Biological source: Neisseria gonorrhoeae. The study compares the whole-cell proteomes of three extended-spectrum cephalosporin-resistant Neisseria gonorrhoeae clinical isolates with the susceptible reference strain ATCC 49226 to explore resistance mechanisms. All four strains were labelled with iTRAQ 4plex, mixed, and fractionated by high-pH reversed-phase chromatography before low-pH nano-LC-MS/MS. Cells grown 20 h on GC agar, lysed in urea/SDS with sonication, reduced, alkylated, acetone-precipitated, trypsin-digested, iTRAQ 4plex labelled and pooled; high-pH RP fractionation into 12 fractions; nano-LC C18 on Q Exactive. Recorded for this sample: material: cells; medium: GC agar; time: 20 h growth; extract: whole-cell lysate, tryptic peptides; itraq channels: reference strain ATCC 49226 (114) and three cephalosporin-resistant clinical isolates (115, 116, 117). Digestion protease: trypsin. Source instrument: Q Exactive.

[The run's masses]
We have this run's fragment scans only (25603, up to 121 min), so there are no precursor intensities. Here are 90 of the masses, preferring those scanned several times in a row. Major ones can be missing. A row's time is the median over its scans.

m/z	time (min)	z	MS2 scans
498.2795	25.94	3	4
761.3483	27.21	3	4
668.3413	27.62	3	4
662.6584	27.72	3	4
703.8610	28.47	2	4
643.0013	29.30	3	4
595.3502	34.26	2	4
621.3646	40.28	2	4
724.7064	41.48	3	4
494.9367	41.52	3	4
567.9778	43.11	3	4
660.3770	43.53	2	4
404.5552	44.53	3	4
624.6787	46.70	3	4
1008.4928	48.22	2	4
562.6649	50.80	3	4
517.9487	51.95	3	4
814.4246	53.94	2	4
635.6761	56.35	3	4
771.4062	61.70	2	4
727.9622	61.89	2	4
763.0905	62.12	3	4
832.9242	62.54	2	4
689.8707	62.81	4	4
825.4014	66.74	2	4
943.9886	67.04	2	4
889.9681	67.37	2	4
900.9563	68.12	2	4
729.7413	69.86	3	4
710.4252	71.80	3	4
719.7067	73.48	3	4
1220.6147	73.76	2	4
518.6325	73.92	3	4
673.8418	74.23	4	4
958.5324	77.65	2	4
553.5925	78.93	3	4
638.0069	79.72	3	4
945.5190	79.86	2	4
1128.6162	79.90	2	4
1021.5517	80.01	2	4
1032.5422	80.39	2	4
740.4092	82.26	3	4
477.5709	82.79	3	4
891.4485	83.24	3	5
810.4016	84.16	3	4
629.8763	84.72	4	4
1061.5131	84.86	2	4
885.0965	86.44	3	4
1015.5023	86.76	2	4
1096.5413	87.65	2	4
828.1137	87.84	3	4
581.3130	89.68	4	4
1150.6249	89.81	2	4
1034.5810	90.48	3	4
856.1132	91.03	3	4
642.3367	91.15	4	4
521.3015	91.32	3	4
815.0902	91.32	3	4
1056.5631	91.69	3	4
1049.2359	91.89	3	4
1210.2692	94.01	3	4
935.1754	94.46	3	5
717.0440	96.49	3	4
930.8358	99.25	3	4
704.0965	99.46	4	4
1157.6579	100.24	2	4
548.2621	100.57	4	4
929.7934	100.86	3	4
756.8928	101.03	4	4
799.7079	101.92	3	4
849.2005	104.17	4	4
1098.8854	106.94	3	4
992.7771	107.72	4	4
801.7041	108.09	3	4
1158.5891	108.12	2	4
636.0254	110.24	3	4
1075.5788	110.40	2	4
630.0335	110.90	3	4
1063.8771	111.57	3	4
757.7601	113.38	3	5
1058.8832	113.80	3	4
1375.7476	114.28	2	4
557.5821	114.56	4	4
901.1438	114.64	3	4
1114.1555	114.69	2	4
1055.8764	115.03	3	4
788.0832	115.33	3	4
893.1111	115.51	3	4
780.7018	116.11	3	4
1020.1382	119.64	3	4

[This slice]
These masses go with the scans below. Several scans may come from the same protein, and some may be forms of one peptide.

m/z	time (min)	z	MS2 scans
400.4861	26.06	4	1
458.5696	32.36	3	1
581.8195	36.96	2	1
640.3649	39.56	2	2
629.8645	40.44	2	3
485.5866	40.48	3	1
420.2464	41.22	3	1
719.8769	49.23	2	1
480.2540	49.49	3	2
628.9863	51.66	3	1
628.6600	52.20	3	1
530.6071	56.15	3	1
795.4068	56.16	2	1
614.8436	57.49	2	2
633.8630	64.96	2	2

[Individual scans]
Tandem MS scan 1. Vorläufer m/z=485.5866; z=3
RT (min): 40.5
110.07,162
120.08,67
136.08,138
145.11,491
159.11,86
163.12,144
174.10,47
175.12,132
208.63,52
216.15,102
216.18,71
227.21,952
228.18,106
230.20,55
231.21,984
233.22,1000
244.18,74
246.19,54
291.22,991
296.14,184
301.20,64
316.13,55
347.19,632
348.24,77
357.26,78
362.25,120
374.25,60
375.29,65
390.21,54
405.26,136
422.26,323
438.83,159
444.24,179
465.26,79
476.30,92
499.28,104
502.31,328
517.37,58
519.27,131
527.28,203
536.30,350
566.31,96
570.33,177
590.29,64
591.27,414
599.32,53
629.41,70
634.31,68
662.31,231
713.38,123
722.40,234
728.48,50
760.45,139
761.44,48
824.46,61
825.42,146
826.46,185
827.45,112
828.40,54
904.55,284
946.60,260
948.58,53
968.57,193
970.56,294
Peptide matches:
- (itraq4)-AMPM(ox)AASVNMK(itraq4), probability 99%
Protein: DUF541 domain-containing protein (E8M63_00290, A0A1D3HY54)
What each peak is: 145.11 is tag ion, 216.15 is b1+, 291.22 is y1+, 316.13 is internal-PM(ox)A, 347.19 is b2+, 422.26 is y2+, 444.24 is b3+, 519.27 is y3-NH3+, 527.28 is b4-CH4SO+, 536.30 is y3+, 591.27 is b4+, 634.31 is a5+, 662.31 is b5+, 722.40 is y5+

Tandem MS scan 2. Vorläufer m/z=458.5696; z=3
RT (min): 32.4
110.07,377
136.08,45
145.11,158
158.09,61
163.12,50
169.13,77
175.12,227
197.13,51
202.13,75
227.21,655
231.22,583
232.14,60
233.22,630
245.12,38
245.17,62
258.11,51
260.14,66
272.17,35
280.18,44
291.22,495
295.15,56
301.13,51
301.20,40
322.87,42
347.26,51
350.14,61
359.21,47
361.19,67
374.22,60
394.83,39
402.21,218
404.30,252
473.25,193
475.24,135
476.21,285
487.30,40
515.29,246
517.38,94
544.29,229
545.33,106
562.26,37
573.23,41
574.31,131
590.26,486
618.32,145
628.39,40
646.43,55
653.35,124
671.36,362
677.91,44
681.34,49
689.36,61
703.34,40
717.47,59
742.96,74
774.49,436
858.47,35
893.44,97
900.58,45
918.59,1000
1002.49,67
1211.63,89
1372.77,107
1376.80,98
Peptide matches:
- (itraq4)-SEDNLPVYHR, probability 99%
Protein: Type I restriction enzyme endonuclease subunit (hsdR, A0AB74ES74)
What each peak is: 110.07 is immonium H, 136.08 is immonium Y, 145.11 is tag ion, 158.09 is y1-NH3+, 175.12 is y1+, 232.14 is b1+, 295.15 is y2-NH3+, 361.19 is b2+, 475.24 is y3+, 476.21 is b3+, 562.26 is a4+, 573.23 is b4-NH3+, 574.31 is y4+, 590.26 is b4+, 671.36 is y5+, 703.34 is b5+

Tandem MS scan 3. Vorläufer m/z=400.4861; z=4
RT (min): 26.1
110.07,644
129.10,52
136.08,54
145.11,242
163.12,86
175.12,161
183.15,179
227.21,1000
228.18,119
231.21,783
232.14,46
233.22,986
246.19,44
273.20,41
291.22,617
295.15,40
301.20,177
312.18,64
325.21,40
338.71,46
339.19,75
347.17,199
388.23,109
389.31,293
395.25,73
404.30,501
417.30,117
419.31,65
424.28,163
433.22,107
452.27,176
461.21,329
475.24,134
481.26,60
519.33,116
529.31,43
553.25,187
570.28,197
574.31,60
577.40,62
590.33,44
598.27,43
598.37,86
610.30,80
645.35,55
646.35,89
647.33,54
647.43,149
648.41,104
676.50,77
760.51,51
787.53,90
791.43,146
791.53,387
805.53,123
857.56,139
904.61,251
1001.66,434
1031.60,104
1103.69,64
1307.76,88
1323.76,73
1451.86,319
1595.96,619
Peptide matches:
- (itraq4)-SDNHPIK(itraq4)DLK(itraq4), probability 99%
Protein: Type I restriction enzyme endonuclease subunit (hsdR, A0AB74ES74)
What each peak is: 110.07 is immonium H, 145.11 is tag ion, 232.14 is b1+, 273.20 is y1-H2O+, 291.22 is y1+, 347.17 is b2+, 404.30 is y2+, 433.22 is a3+, 461.21 is b3+, 519.33 is y3+, 570.28 is a4+, 598.27 is b4+, 598.37 is internal-PIK(itraq4)D, 646.35 is b9-NH3++, 791.53 is y4+, 904.61 is y5+, 1001.66 is y6+

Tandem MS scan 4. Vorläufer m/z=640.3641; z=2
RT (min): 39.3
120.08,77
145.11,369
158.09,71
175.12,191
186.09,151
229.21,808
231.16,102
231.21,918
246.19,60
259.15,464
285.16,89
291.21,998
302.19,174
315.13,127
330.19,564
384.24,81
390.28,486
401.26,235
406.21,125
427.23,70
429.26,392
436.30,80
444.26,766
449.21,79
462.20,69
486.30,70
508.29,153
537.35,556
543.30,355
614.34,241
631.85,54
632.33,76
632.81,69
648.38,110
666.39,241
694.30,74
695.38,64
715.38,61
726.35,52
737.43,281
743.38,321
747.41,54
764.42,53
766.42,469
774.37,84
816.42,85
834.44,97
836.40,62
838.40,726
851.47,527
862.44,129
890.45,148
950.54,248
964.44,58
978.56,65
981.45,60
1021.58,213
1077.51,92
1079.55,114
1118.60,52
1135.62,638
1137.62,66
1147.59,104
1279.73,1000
Peptide matches:
- (itraq4)-NAVNAEFVK(itraq4), probability 99%
Protein: DUF541 domain-containing protein (E8M63_00290, A0A1D3HY54)
What each peak is: 120.08 is immonium F, 145.11 is tag ion, 158.09 is internal-NA-CO, 186.09 is internal-NA, 231.16 is a1+, 259.15 is b1+, 285.16 is internal-AVN, 291.21 is y1+, 302.19 is a2+, 315.13 is internal-NAE, 330.19 is b2+, 390.28 is y2+, 401.26 is a3+, 429.26 is b3+, 462.20 is internal-NAEF, 537.35 is y3+, 543.30 is b4+, 614.34 is b5+, 631.85 is p-NH3++, 648.38 is y4-H2O+, 666.39 is y4+, 715.38 is a6+, 726.35 is b6-NH3+, 737.43 is y5+, 743.38 is b6+, 834.44 is y6-NH3+, 851.47 is y6+, 890.45 is b7+, 950.54 is y7+, 1021.58 is y8+, 1279.73 is p+

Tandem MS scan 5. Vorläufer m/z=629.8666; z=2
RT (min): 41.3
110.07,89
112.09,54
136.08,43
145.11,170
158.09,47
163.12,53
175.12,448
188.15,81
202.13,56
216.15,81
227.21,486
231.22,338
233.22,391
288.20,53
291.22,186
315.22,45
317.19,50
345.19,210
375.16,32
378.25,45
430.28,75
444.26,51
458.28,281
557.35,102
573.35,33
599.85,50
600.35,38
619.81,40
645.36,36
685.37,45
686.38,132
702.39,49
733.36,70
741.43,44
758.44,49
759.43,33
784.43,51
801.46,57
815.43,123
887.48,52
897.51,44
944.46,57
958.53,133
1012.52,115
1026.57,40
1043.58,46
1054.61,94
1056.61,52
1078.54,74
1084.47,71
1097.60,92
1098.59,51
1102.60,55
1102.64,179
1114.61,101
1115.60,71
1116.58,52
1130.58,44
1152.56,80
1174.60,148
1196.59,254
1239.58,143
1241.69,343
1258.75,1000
Peptide matches:
- (itraq4)-AELVEEIRR, probability 99%
Protein: Type I restriction enzyme endonuclease subunit (hsdR, A0AB74ES74)
What each peak is: 112.09 is immonium R-NH3, 145.11 is tag ion, 158.09 is y1-NH3+, 175.12 is y1+, 188.15 is a1+, 216.15 is b1+, 317.19 is a2+, 345.19 is b2+, 430.28 is a3+, 458.28 is b3+, 557.35 is b4+, 573.35 is y4+, 685.37 is y5-NH3+, 686.38 is b5+, 702.39 is y5+, 784.43 is y6-NH3+, 801.46 is y6+, 815.43 is b6+, 897.51 is y7-NH3+, 1026.57 is y8-NH3+, 1043.58 is y8+

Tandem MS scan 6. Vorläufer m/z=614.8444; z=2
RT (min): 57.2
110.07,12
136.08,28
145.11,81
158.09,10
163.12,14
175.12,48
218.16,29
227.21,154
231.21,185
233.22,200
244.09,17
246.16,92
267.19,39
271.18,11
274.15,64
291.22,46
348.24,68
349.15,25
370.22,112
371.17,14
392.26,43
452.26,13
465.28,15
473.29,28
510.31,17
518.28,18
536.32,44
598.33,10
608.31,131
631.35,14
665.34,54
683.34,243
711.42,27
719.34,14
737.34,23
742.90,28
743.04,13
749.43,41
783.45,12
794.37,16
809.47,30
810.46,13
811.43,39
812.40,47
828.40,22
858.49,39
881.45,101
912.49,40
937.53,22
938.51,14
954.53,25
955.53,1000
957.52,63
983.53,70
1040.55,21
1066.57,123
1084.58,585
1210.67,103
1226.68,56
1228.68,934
Peptide matches:
- (itraq4)-TAYGQYLLR, probability 90%
Protein: Glucose-1-phosphate thymidylyltransferase (NGO_1898, Q5F5M3)
What each peak is: 136.08 is immonium Y, 145.11 is tag ion, 158.09 is y1-NH3+, 175.12 is y1+, 218.16 is a1+, 246.16 is b1+, 271.18 is y2-NH3+, 452.26 is a3+, 665.34 is b5+, 749.43 is y6+, 828.40 is b6+, 912.49 is y7+, 983.53 is y8+, 1228.68 is p+

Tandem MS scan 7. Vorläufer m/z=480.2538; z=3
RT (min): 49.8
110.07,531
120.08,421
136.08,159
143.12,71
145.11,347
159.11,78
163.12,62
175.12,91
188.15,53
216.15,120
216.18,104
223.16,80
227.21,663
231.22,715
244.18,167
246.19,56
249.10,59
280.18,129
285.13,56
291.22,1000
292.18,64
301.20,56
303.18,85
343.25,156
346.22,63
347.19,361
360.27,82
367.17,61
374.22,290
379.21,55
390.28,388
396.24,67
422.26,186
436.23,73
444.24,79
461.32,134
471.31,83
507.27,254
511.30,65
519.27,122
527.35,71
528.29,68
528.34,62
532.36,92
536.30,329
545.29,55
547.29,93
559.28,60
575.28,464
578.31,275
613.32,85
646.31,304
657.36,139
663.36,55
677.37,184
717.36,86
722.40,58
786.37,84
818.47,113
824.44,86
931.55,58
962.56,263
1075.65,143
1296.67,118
Relative to scan 1, this peptide measures about 16.00 Da lighter. Recurring here: scan 1's b1+, b2+, b3+, y1+, y2+, y3+ and y5+. Shifted by that mass: that scan's b4+ to 575.28, b5+ to 646.31.
Peptide matches:
- (itraq4)-AMPMAASVNMK(itraq4), probability 99%
Protein: DUF541 domain-containing protein (E8M63_00290, A0A1D3HY54)
What each peak is: 145.11 is tag ion, 188.15 is a1+, 216.15 is b1+, 291.22 is y1+, 347.19 is b2+, 422.26 is y2+, 444.24 is b3+, 519.27 is y3-NH3+, 536.30 is y3+, 547.29 is a4+, 575.28 is b4+, 646.31 is b5+, 717.36 is b6+, 722.40 is y5+, 786.37 is b7-H2O+
Probably mixed in: (itraq4)-FSQAVFHSAHEAAVK(itraq4), charge 4, m/z 480.01; its peaks: 379.21 is b2+, 390.28 is y2+, 461.32 is y3+, 507.27 is b3+, 532.36 is y4+, 578.31 is b4+, 677.37 is b5+, 824.44 is b6+

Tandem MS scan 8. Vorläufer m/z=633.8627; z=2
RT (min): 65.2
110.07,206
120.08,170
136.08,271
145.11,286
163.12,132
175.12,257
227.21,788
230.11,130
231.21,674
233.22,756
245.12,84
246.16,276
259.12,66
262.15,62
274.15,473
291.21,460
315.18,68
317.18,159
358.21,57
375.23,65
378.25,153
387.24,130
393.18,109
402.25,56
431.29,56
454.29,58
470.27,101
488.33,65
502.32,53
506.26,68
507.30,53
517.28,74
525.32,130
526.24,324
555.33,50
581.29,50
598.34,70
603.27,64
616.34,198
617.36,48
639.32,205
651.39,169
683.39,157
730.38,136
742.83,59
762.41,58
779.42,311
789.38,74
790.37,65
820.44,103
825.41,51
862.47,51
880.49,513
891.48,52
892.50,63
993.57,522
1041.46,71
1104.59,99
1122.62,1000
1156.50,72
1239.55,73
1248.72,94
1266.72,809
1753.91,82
Peptide matches:
- (itraq4)-EITQYILSR, probability 99%
Protein: Type I restriction enzyme endonuclease subunit (hsdR, A0AB74ES74)
What each peak is: 136.08 is immonium Y, 145.11 is tag ion, 175.12 is y1+, 245.12 is y2-NH3+, 246.16 is a1+, 262.15 is y2+, 274.15 is b1+, 358.21 is y3-NH3+, 375.23 is y3+, 387.24 is b2+, 393.18 is internal-TQY, 470.27 is b3-H2O+, 488.33 is y4+, 506.26 is internal-ITQY, 598.34 is b4-H2O+, 616.34 is b4+, 651.39 is y5+, 762.41 is y6-NH3+, 862.47 is y7-H2O+, 880.49 is y7+, 892.50 is b6+, 993.57 is y8+, 1266.72 is p+

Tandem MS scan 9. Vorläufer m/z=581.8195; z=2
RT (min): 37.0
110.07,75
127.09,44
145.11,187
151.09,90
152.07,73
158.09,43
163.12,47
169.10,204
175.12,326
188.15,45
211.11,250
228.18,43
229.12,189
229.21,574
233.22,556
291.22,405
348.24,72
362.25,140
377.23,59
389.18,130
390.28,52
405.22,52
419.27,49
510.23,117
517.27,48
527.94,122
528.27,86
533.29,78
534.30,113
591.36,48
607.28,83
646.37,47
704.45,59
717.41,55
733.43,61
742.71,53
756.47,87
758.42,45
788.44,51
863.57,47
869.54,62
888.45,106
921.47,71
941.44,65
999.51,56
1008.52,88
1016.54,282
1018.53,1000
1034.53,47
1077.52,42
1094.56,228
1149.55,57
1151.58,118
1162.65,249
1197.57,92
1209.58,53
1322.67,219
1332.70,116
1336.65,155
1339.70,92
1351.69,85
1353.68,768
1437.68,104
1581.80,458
Peptide matches:
- (itraq4)-PYQIAAAER, probability 90%
Protein: Type I restriction enzyme endonuclease subunit (hsdR, A0AB74ES74)
What each peak is: 145.11 is tag ion, 158.09 is y1-NH3+, 175.12 is y1+, 377.23 is a2+, 405.22 is b2+, 517.27 is y5+, 533.29 is b3+, 646.37 is b4+, 717.41 is b5+, 758.42 is y7+, 788.44 is b6+, 921.47 is y8+

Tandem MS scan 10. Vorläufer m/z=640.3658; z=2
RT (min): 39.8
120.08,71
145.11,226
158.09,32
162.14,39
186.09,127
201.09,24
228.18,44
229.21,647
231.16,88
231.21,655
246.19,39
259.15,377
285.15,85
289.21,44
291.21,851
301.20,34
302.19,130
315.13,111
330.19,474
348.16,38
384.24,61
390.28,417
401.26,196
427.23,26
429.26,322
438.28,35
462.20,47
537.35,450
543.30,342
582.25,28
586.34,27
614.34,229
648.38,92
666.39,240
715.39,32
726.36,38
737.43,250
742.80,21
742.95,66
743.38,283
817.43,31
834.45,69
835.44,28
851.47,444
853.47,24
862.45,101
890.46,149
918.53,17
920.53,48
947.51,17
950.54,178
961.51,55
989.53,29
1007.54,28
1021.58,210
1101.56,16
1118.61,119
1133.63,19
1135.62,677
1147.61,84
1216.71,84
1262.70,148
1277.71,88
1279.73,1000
The same precursor as scan 4. The peaks in common include that scan's y1+, y2+, y3+, y4+, y5+, y6+, y7+ and y8+.
Peptide matches:
- (itraq4)-NAVNAEFVK(itraq4), probability 99%
Protein: DUF541 domain-containing protein (E8M63_00290, A0A1D3HY54)
What each peak is: 120.08 is immonium F, 145.11 is tag ion, 158.09 is internal-NA-CO, 186.09 is internal-NA, 201.09 is internal-AE, 231.16 is a1+, 259.15 is b1+, 285.15 is internal-AVN, 291.21 is y1+, 302.19 is a2+, 315.13 is internal-NAE, 330.19 is b2+, 348.16 is internal-AEF, 390.28 is y2+, 401.26 is a3+, 429.26 is b3+, 462.20 is internal-NAEF, 537.35 is y3+, 543.30 is b4+, 586.34 is a5+, 614.34 is b5+, 648.38 is y4-H2O+, 666.39 is y4+, 715.39 is a6+, 726.36 is b6-NH3+, 737.43 is y5+, 743.38 is b6+, 834.45 is y6-NH3+, 851.47 is y6+, 862.45 is a7+, 890.46 is b7+, 950.54 is y7+, 1021.58 is y8+, 1279.73 is p+

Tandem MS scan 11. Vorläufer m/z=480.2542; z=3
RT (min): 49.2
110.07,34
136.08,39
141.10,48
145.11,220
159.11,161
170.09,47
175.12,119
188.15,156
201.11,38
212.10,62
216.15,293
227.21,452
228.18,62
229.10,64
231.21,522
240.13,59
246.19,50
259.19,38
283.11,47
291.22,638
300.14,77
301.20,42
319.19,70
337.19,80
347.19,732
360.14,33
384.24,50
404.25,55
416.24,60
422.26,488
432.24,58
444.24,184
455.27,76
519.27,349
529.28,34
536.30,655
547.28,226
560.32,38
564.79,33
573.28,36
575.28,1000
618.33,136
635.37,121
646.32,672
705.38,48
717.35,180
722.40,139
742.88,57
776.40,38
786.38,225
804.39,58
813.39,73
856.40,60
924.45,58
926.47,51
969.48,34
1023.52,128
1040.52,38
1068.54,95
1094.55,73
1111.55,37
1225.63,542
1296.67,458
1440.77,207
Same precursor as scan 7. The peaks in common include that scan's b3+, b4+, b5+, b6+, y1+, y2+, y3+ and y5+.
Peptide matches:
- (itraq4)-AMPMAASVNMK(itraq4), probability 99%
Protein: DUF541 domain-containing protein (E8M63_00290, A0A1D3HY54)
What each peak is: 145.11 is tag ion, 188.15 is a1+, 201.11 is internal-MP-CO, 216.15 is b1+, 229.10 is internal-MP, 291.22 is y1+, 300.14 is internal-PMA, 319.19 is a2+, 347.19 is b2+, 360.14 is internal-MPM, 404.25 is y2-H2O+, 416.24 is a3+, 422.26 is y2+, 444.24 is b3+, 519.27 is y3-NH3+, 536.30 is y3+, 547.28 is a4+, 575.28 is b4+, 635.37 is y4+, 646.32 is b5+, 705.38 is y5-NH3+, 717.35 is b6+, 722.40 is y5+, 786.38 is b7-H2O+, 804.39 is b7+

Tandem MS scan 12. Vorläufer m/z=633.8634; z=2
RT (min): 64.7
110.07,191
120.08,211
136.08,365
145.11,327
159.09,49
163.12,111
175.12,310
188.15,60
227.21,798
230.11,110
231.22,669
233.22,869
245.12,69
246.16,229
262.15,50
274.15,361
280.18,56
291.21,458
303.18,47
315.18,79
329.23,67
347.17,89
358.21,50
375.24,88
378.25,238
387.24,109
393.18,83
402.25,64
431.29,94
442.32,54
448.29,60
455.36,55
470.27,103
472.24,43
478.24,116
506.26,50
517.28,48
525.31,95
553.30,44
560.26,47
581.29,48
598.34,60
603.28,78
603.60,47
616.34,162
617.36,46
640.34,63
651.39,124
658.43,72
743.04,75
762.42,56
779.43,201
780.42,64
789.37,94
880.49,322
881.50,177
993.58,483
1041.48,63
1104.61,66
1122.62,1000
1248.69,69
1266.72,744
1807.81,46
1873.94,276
The same precursor as scan 8. Shared peaks include that scan's b2+, b4+, y1+, y2+, y3+, y5+, y7+ and y8+.
Peptide matches:
- (itraq4)-EITQYILSR, probability 99%
Protein: Type I restriction enzyme endonuclease subunit (hsdR, A0AB74ES74)
What each peak is: 136.08 is immonium Y, 145.11 is tag ion, 175.12 is y1+, 245.12 is y2-NH3+, 246.16 is a1+, 262.15 is y2+, 274.15 is b1+, 358.21 is y3-NH3+, 375.24 is y3+, 387.24 is b2+, 393.18 is internal-TQY, 470.27 is b3-H2O+, 506.26 is internal-ITQY, 598.34 is b4-H2O+, 616.34 is b4+, 651.39 is y5+, 762.42 is y6-NH3+, 880.49 is y7+, 993.58 is y8+, 1266.72 is p+

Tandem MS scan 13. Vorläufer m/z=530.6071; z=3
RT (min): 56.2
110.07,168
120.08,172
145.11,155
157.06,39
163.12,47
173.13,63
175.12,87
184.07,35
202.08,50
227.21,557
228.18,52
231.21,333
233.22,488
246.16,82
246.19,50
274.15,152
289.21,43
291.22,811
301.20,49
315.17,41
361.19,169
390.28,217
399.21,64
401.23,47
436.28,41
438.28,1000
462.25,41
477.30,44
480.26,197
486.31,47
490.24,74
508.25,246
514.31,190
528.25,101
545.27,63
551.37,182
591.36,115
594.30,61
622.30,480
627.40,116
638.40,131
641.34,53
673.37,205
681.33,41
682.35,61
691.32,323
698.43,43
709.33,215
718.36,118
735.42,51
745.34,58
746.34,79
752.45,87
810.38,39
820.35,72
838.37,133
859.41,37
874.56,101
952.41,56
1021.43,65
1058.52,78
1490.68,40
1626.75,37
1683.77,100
Peptide matches:
- (itraq4)-ESFNSENSLFK(itraq4), probability 99%
Protein: Type I restriction enzyme endonuclease subunit (hsdR, A0AB74ES74)
What each peak is: 120.08 is immonium F, 145.11 is tag ion, 184.07 is internal-NS-H2O, 202.08 is internal-NS, 246.16 is a1+, 274.15 is b1+, 291.22 is y1+, 315.17 is internal-NSL, 361.19 is b2+, 438.28 is y2+, 480.26 is a3+, 490.24 is b3-H2O+, 508.25 is b3+, 551.37 is y3+, 594.30 is a4+, 622.30 is b4+, 638.40 is y4+, 681.33 is a5+, 691.32 is b5-H2O+, 709.33 is b5+, 735.42 is y5-NH3+, 752.45 is y5+, 810.38 is a6+, 838.37 is b6+, 952.41 is b7+, 1021.43 is b8-H2O+

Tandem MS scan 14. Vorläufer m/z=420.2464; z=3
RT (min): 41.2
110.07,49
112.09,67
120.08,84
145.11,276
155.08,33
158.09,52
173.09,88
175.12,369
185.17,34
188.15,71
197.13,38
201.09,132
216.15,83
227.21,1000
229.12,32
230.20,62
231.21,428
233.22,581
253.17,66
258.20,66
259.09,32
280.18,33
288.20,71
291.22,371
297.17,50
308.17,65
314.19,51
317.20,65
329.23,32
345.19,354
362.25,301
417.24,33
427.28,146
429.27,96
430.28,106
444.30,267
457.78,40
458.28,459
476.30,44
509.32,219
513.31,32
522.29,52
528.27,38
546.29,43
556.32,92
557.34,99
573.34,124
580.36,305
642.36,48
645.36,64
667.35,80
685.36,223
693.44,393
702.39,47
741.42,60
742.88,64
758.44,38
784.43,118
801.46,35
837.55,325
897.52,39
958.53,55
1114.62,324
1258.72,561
Same neutral mass as scan 5, at another charge and at about the same time. The peaks in common include scan 5's b1+, b2+, b3+, b4+, y1+, y4+, y5+ and y6+.
Peptide matches:
- (itraq4)-AELVEEIRR, probability 99%
Protein: Type I restriction enzyme endonuclease subunit (hsdR, A0AB74ES74)
What each peak is: 112.09 is immonium R-NH3, 145.11 is tag ion, 158.09 is y1-NH3+, 175.12 is y1+, 188.15 is a1+, 216.15 is b1+, 314.19 is y2-NH3+, 317.20 is a2+, 345.19 is b2+, 427.28 is y3-NH3+, 430.28 is a3+, 444.30 is y3+, 457.78 is y7++, 458.28 is b3+, 522.29 is y8++, 528.27 is internal-EEIR, 556.32 is y4-NH3+, 557.34 is b4+, 573.34 is y4+, 685.36 is y5-NH3+, 702.39 is y5+, 784.43 is y6-NH3+, 801.46 is y6+, 897.52 is y7-NH3+, 1258.72 is p+

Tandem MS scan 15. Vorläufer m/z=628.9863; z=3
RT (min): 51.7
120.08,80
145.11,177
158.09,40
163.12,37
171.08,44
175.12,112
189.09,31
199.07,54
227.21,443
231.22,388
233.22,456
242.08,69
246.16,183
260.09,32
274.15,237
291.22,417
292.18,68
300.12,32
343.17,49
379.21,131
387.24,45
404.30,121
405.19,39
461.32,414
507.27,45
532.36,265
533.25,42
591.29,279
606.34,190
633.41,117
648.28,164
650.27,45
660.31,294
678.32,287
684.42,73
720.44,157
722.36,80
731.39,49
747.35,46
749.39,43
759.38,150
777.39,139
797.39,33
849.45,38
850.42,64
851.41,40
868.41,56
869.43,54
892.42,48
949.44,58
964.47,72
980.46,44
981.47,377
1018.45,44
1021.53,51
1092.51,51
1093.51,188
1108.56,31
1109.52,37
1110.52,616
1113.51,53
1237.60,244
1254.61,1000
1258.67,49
Peptide matches:
- (itraq4)-FSPDSVN(deam)GSESTAGLK(itraq4), probability 99%
Protein: Type I restriction enzyme endonuclease subunit (hsdR, A0AB74ES74)
What each peak is: 120.08 is immonium F, 145.11 is tag ion, 242.08 is internal-N(deam)GS-H2O, 260.09 is internal-N(deam)GS, 291.22 is y1+, 292.18 is b1+, 300.12 is internal-SPD, 379.21 is b2+, 404.30 is y2+, 461.32 is y3+, 532.36 is y4+, 591.29 is b4+, 633.41 is y5+, 660.31 is b5-H2O+, 678.32 is b5+, 720.44 is y6+, 749.39 is a6+, 759.38 is b6-H2O+, 777.39 is b6+, 797.39 is y15++, 892.42 is b7+, 949.44 is b8+, 1108.56 is y10+

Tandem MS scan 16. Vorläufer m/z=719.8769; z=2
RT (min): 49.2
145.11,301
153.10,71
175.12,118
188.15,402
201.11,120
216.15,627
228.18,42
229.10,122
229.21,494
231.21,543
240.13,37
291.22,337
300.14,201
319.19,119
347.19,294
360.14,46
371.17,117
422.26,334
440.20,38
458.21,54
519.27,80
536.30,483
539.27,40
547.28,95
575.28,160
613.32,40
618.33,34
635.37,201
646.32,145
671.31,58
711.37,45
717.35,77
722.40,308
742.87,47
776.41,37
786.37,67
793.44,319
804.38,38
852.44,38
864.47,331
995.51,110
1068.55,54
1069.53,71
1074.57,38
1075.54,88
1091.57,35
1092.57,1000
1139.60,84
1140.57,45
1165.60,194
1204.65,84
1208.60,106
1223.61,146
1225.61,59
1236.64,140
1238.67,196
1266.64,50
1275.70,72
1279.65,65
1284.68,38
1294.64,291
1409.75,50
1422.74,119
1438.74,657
The same neutral mass as scan 7, in a different charge state. Recurring here: that scan's b2+, b4+, b5+, b6+, y1+, y2+, y3+ and y5+.
Peptide matches:
- (itraq4)-AMPMAASVNMK(itraq4), probability 99%
Protein: DUF541 domain-containing protein (E8M63_00290, A0A1D3HY54)
What each peak is: 145.11 is tag ion, 188.15 is a1+, 201.11 is internal-MP-CO, 216.15 is b1+, 229.10 is internal-MP, 291.22 is y1+, 300.14 is internal-PMA, 319.19 is a2+, 347.19 is b2+, 360.14 is internal-MPM, 371.17 is internal-PMAA, 422.26 is y2+, 458.21 is internal-PMAAS, 519.27 is y3-NH3+, 536.30 is y3+, 547.28 is a4+, 575.28 is b4+, 618.33 is a5+, 635.37 is y4+, 646.32 is b5+, 717.35 is b6+, 722.40 is y5+, 776.41 is y6-NH3+, 786.37 is b7-H2O+, 793.44 is y6+, 804.38 is b7+, 864.47 is y7+, 995.51 is y8+, 1075.54 is y9-NH3+, 1092.57 is y9+, 1223.61 is y10+, 1438.74 is p+

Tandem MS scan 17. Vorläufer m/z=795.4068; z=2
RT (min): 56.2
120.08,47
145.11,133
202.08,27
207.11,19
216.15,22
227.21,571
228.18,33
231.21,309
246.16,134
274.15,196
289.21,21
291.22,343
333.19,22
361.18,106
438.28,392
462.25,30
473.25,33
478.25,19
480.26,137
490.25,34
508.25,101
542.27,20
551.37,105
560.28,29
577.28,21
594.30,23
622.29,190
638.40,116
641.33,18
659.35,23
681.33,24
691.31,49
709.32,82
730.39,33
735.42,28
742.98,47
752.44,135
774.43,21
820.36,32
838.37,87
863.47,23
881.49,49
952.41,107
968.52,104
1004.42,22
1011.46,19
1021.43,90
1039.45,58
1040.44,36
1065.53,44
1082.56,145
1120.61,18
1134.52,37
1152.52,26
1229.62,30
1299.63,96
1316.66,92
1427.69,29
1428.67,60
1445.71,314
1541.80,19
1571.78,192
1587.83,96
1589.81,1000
The same neutral mass as scan 13, in a different charge state and at about the same time. Recurring here: scan 13's b5+, b6+, b7+, y1+, y2+, y3+, y4+ and y5+.
Peptide matches:
- (itraq4)-ESFNSENSLFK(itraq4), probability 99%
Protein: Type I restriction enzyme endonuclease subunit (hsdR, A0AB74ES74)
What each peak is: 120.08 is immonium F, 145.11 is tag ion, 202.08 is internal-NS, 246.16 is a1+, 274.15 is b1+, 291.22 is y1+, 333.19 is a2+, 361.18 is b2+, 438.28 is y2+, 480.26 is a3+, 490.25 is b3-H2O+, 508.25 is b3+, 551.37 is y3+, 594.30 is a4+, 622.29 is b4+, 638.40 is y4+, 681.33 is a5+, 691.31 is b5-H2O+, 709.32 is b5+, 735.42 is y5-NH3+, 752.44 is y5+, 820.36 is b6-H2O+, 838.37 is b6+, 863.47 is y6-H2O+, 881.49 is y6+, 952.41 is b7+, 968.52 is y7+, 1021.43 is b8-H2O+, 1039.45 is b8+, 1065.53 is y8-NH3+, 1082.56 is y8+, 1134.52 is b9-H2O+, 1152.52 is b9+, 1229.62 is y9+, 1299.63 is y10-NH3+, 1316.66 is y10+, 1589.81 is p+

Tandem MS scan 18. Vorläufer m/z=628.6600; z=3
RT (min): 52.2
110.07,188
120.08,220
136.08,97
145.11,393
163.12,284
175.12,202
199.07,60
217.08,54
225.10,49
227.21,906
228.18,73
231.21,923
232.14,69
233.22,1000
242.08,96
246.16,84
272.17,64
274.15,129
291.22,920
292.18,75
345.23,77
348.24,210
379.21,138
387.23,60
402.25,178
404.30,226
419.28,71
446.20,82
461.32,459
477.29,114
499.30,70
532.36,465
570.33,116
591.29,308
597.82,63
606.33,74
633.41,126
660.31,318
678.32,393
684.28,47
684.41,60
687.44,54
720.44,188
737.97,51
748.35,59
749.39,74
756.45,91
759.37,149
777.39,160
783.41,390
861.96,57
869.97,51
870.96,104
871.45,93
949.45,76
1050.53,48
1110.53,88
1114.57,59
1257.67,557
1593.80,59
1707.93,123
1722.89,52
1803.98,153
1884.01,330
Compared with scan 15, the neutral mass is about 0.98 Da lighter. Shared peaks include that scan's b5+, b6+, y1+, y2+, y3+, y4+, y5+ and y6+.
Peptide matches:
- (itraq4)-FSPDSVNGSESTAGLK(itraq4), probability 99%
Protein: Type I restriction enzyme endonuclease subunit (hsdR, A0AB74ES74)
What each peak is: 120.08 is immonium F, 145.11 is tag ion, 291.22 is y1+, 292.18 is b1+, 379.21 is b2+, 404.30 is y2+, 461.32 is y3+, 532.36 is y4+, 591.29 is b4+, 633.41 is y5+, 660.31 is b5-H2O+, 678.32 is b5+, 720.44 is y6+, 777.39 is b6+

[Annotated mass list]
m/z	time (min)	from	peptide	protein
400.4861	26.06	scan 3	(itraq4)-SDNHPIK(itraq4)DLK(itraq4)	hsdR
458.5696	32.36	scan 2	(itraq4)-SEDNLPVYHR	hsdR
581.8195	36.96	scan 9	(itraq4)-PYQIAAAER	hsdR
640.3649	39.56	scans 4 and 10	(itraq4)-NAVNAEFVK(itraq4)	DUF541 domain-containing protein (A0A1D3HY54)
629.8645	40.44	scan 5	(itraq4)-AELVEEIRR	hsdR
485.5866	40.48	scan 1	(itraq4)-AMPM(ox)AASVNMK(itraq4)	DUF541 domain-containing protein (A0A1D3HY54)
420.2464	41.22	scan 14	(itraq4)-AELVEEIRR	hsdR
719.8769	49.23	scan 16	(itraq4)-AMPMAASVNMK(itraq4)	DUF541 domain-containing protein (A0A1D3HY54)
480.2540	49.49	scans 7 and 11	(itraq4)-AMPMAASVNMK(itraq4)	DUF541 domain-containing protein (A0A1D3HY54)
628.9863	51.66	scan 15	(itraq4)-FSPDSVN(deam)GSESTAGLK(itraq4)	hsdR
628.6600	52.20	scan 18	(itraq4)-FSPDSVNGSESTAGLK(itraq4)	hsdR
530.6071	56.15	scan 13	(itraq4)-ESFNSENSLFK(itraq4)	hsdR
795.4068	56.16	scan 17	(itraq4)-ESFNSENSLFK(itraq4)	hsdR
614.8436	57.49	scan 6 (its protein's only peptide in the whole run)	(itraq4)-TAYGQYLLR	Glucose-1-phosphate thymidylyltransferase (Q5F5M3) (rests on one peptide)
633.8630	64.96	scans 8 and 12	(itraq4)-EITQYILSR	hsdR

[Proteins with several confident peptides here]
- Scans 1, 4, 7, 10, 11 and 16: 2 peptides of DUF541 domain-containing protein (E8M63_00290, A0A1D3HY54). These scans cover residues 56-64 and 202-212 of its 234 residues.
- Scans 2, 3, 5, 8, 9, 12, 13, 14, 15, 17 and 18: 7 peptides of Type I restriction enzyme endonuclease subunit (hsdR, A0AB74ES74). These scans cover residues 186-196, 232-241, 274-282, 353-368, 392-401, 515-523 and 902-910 of its 1054 residues.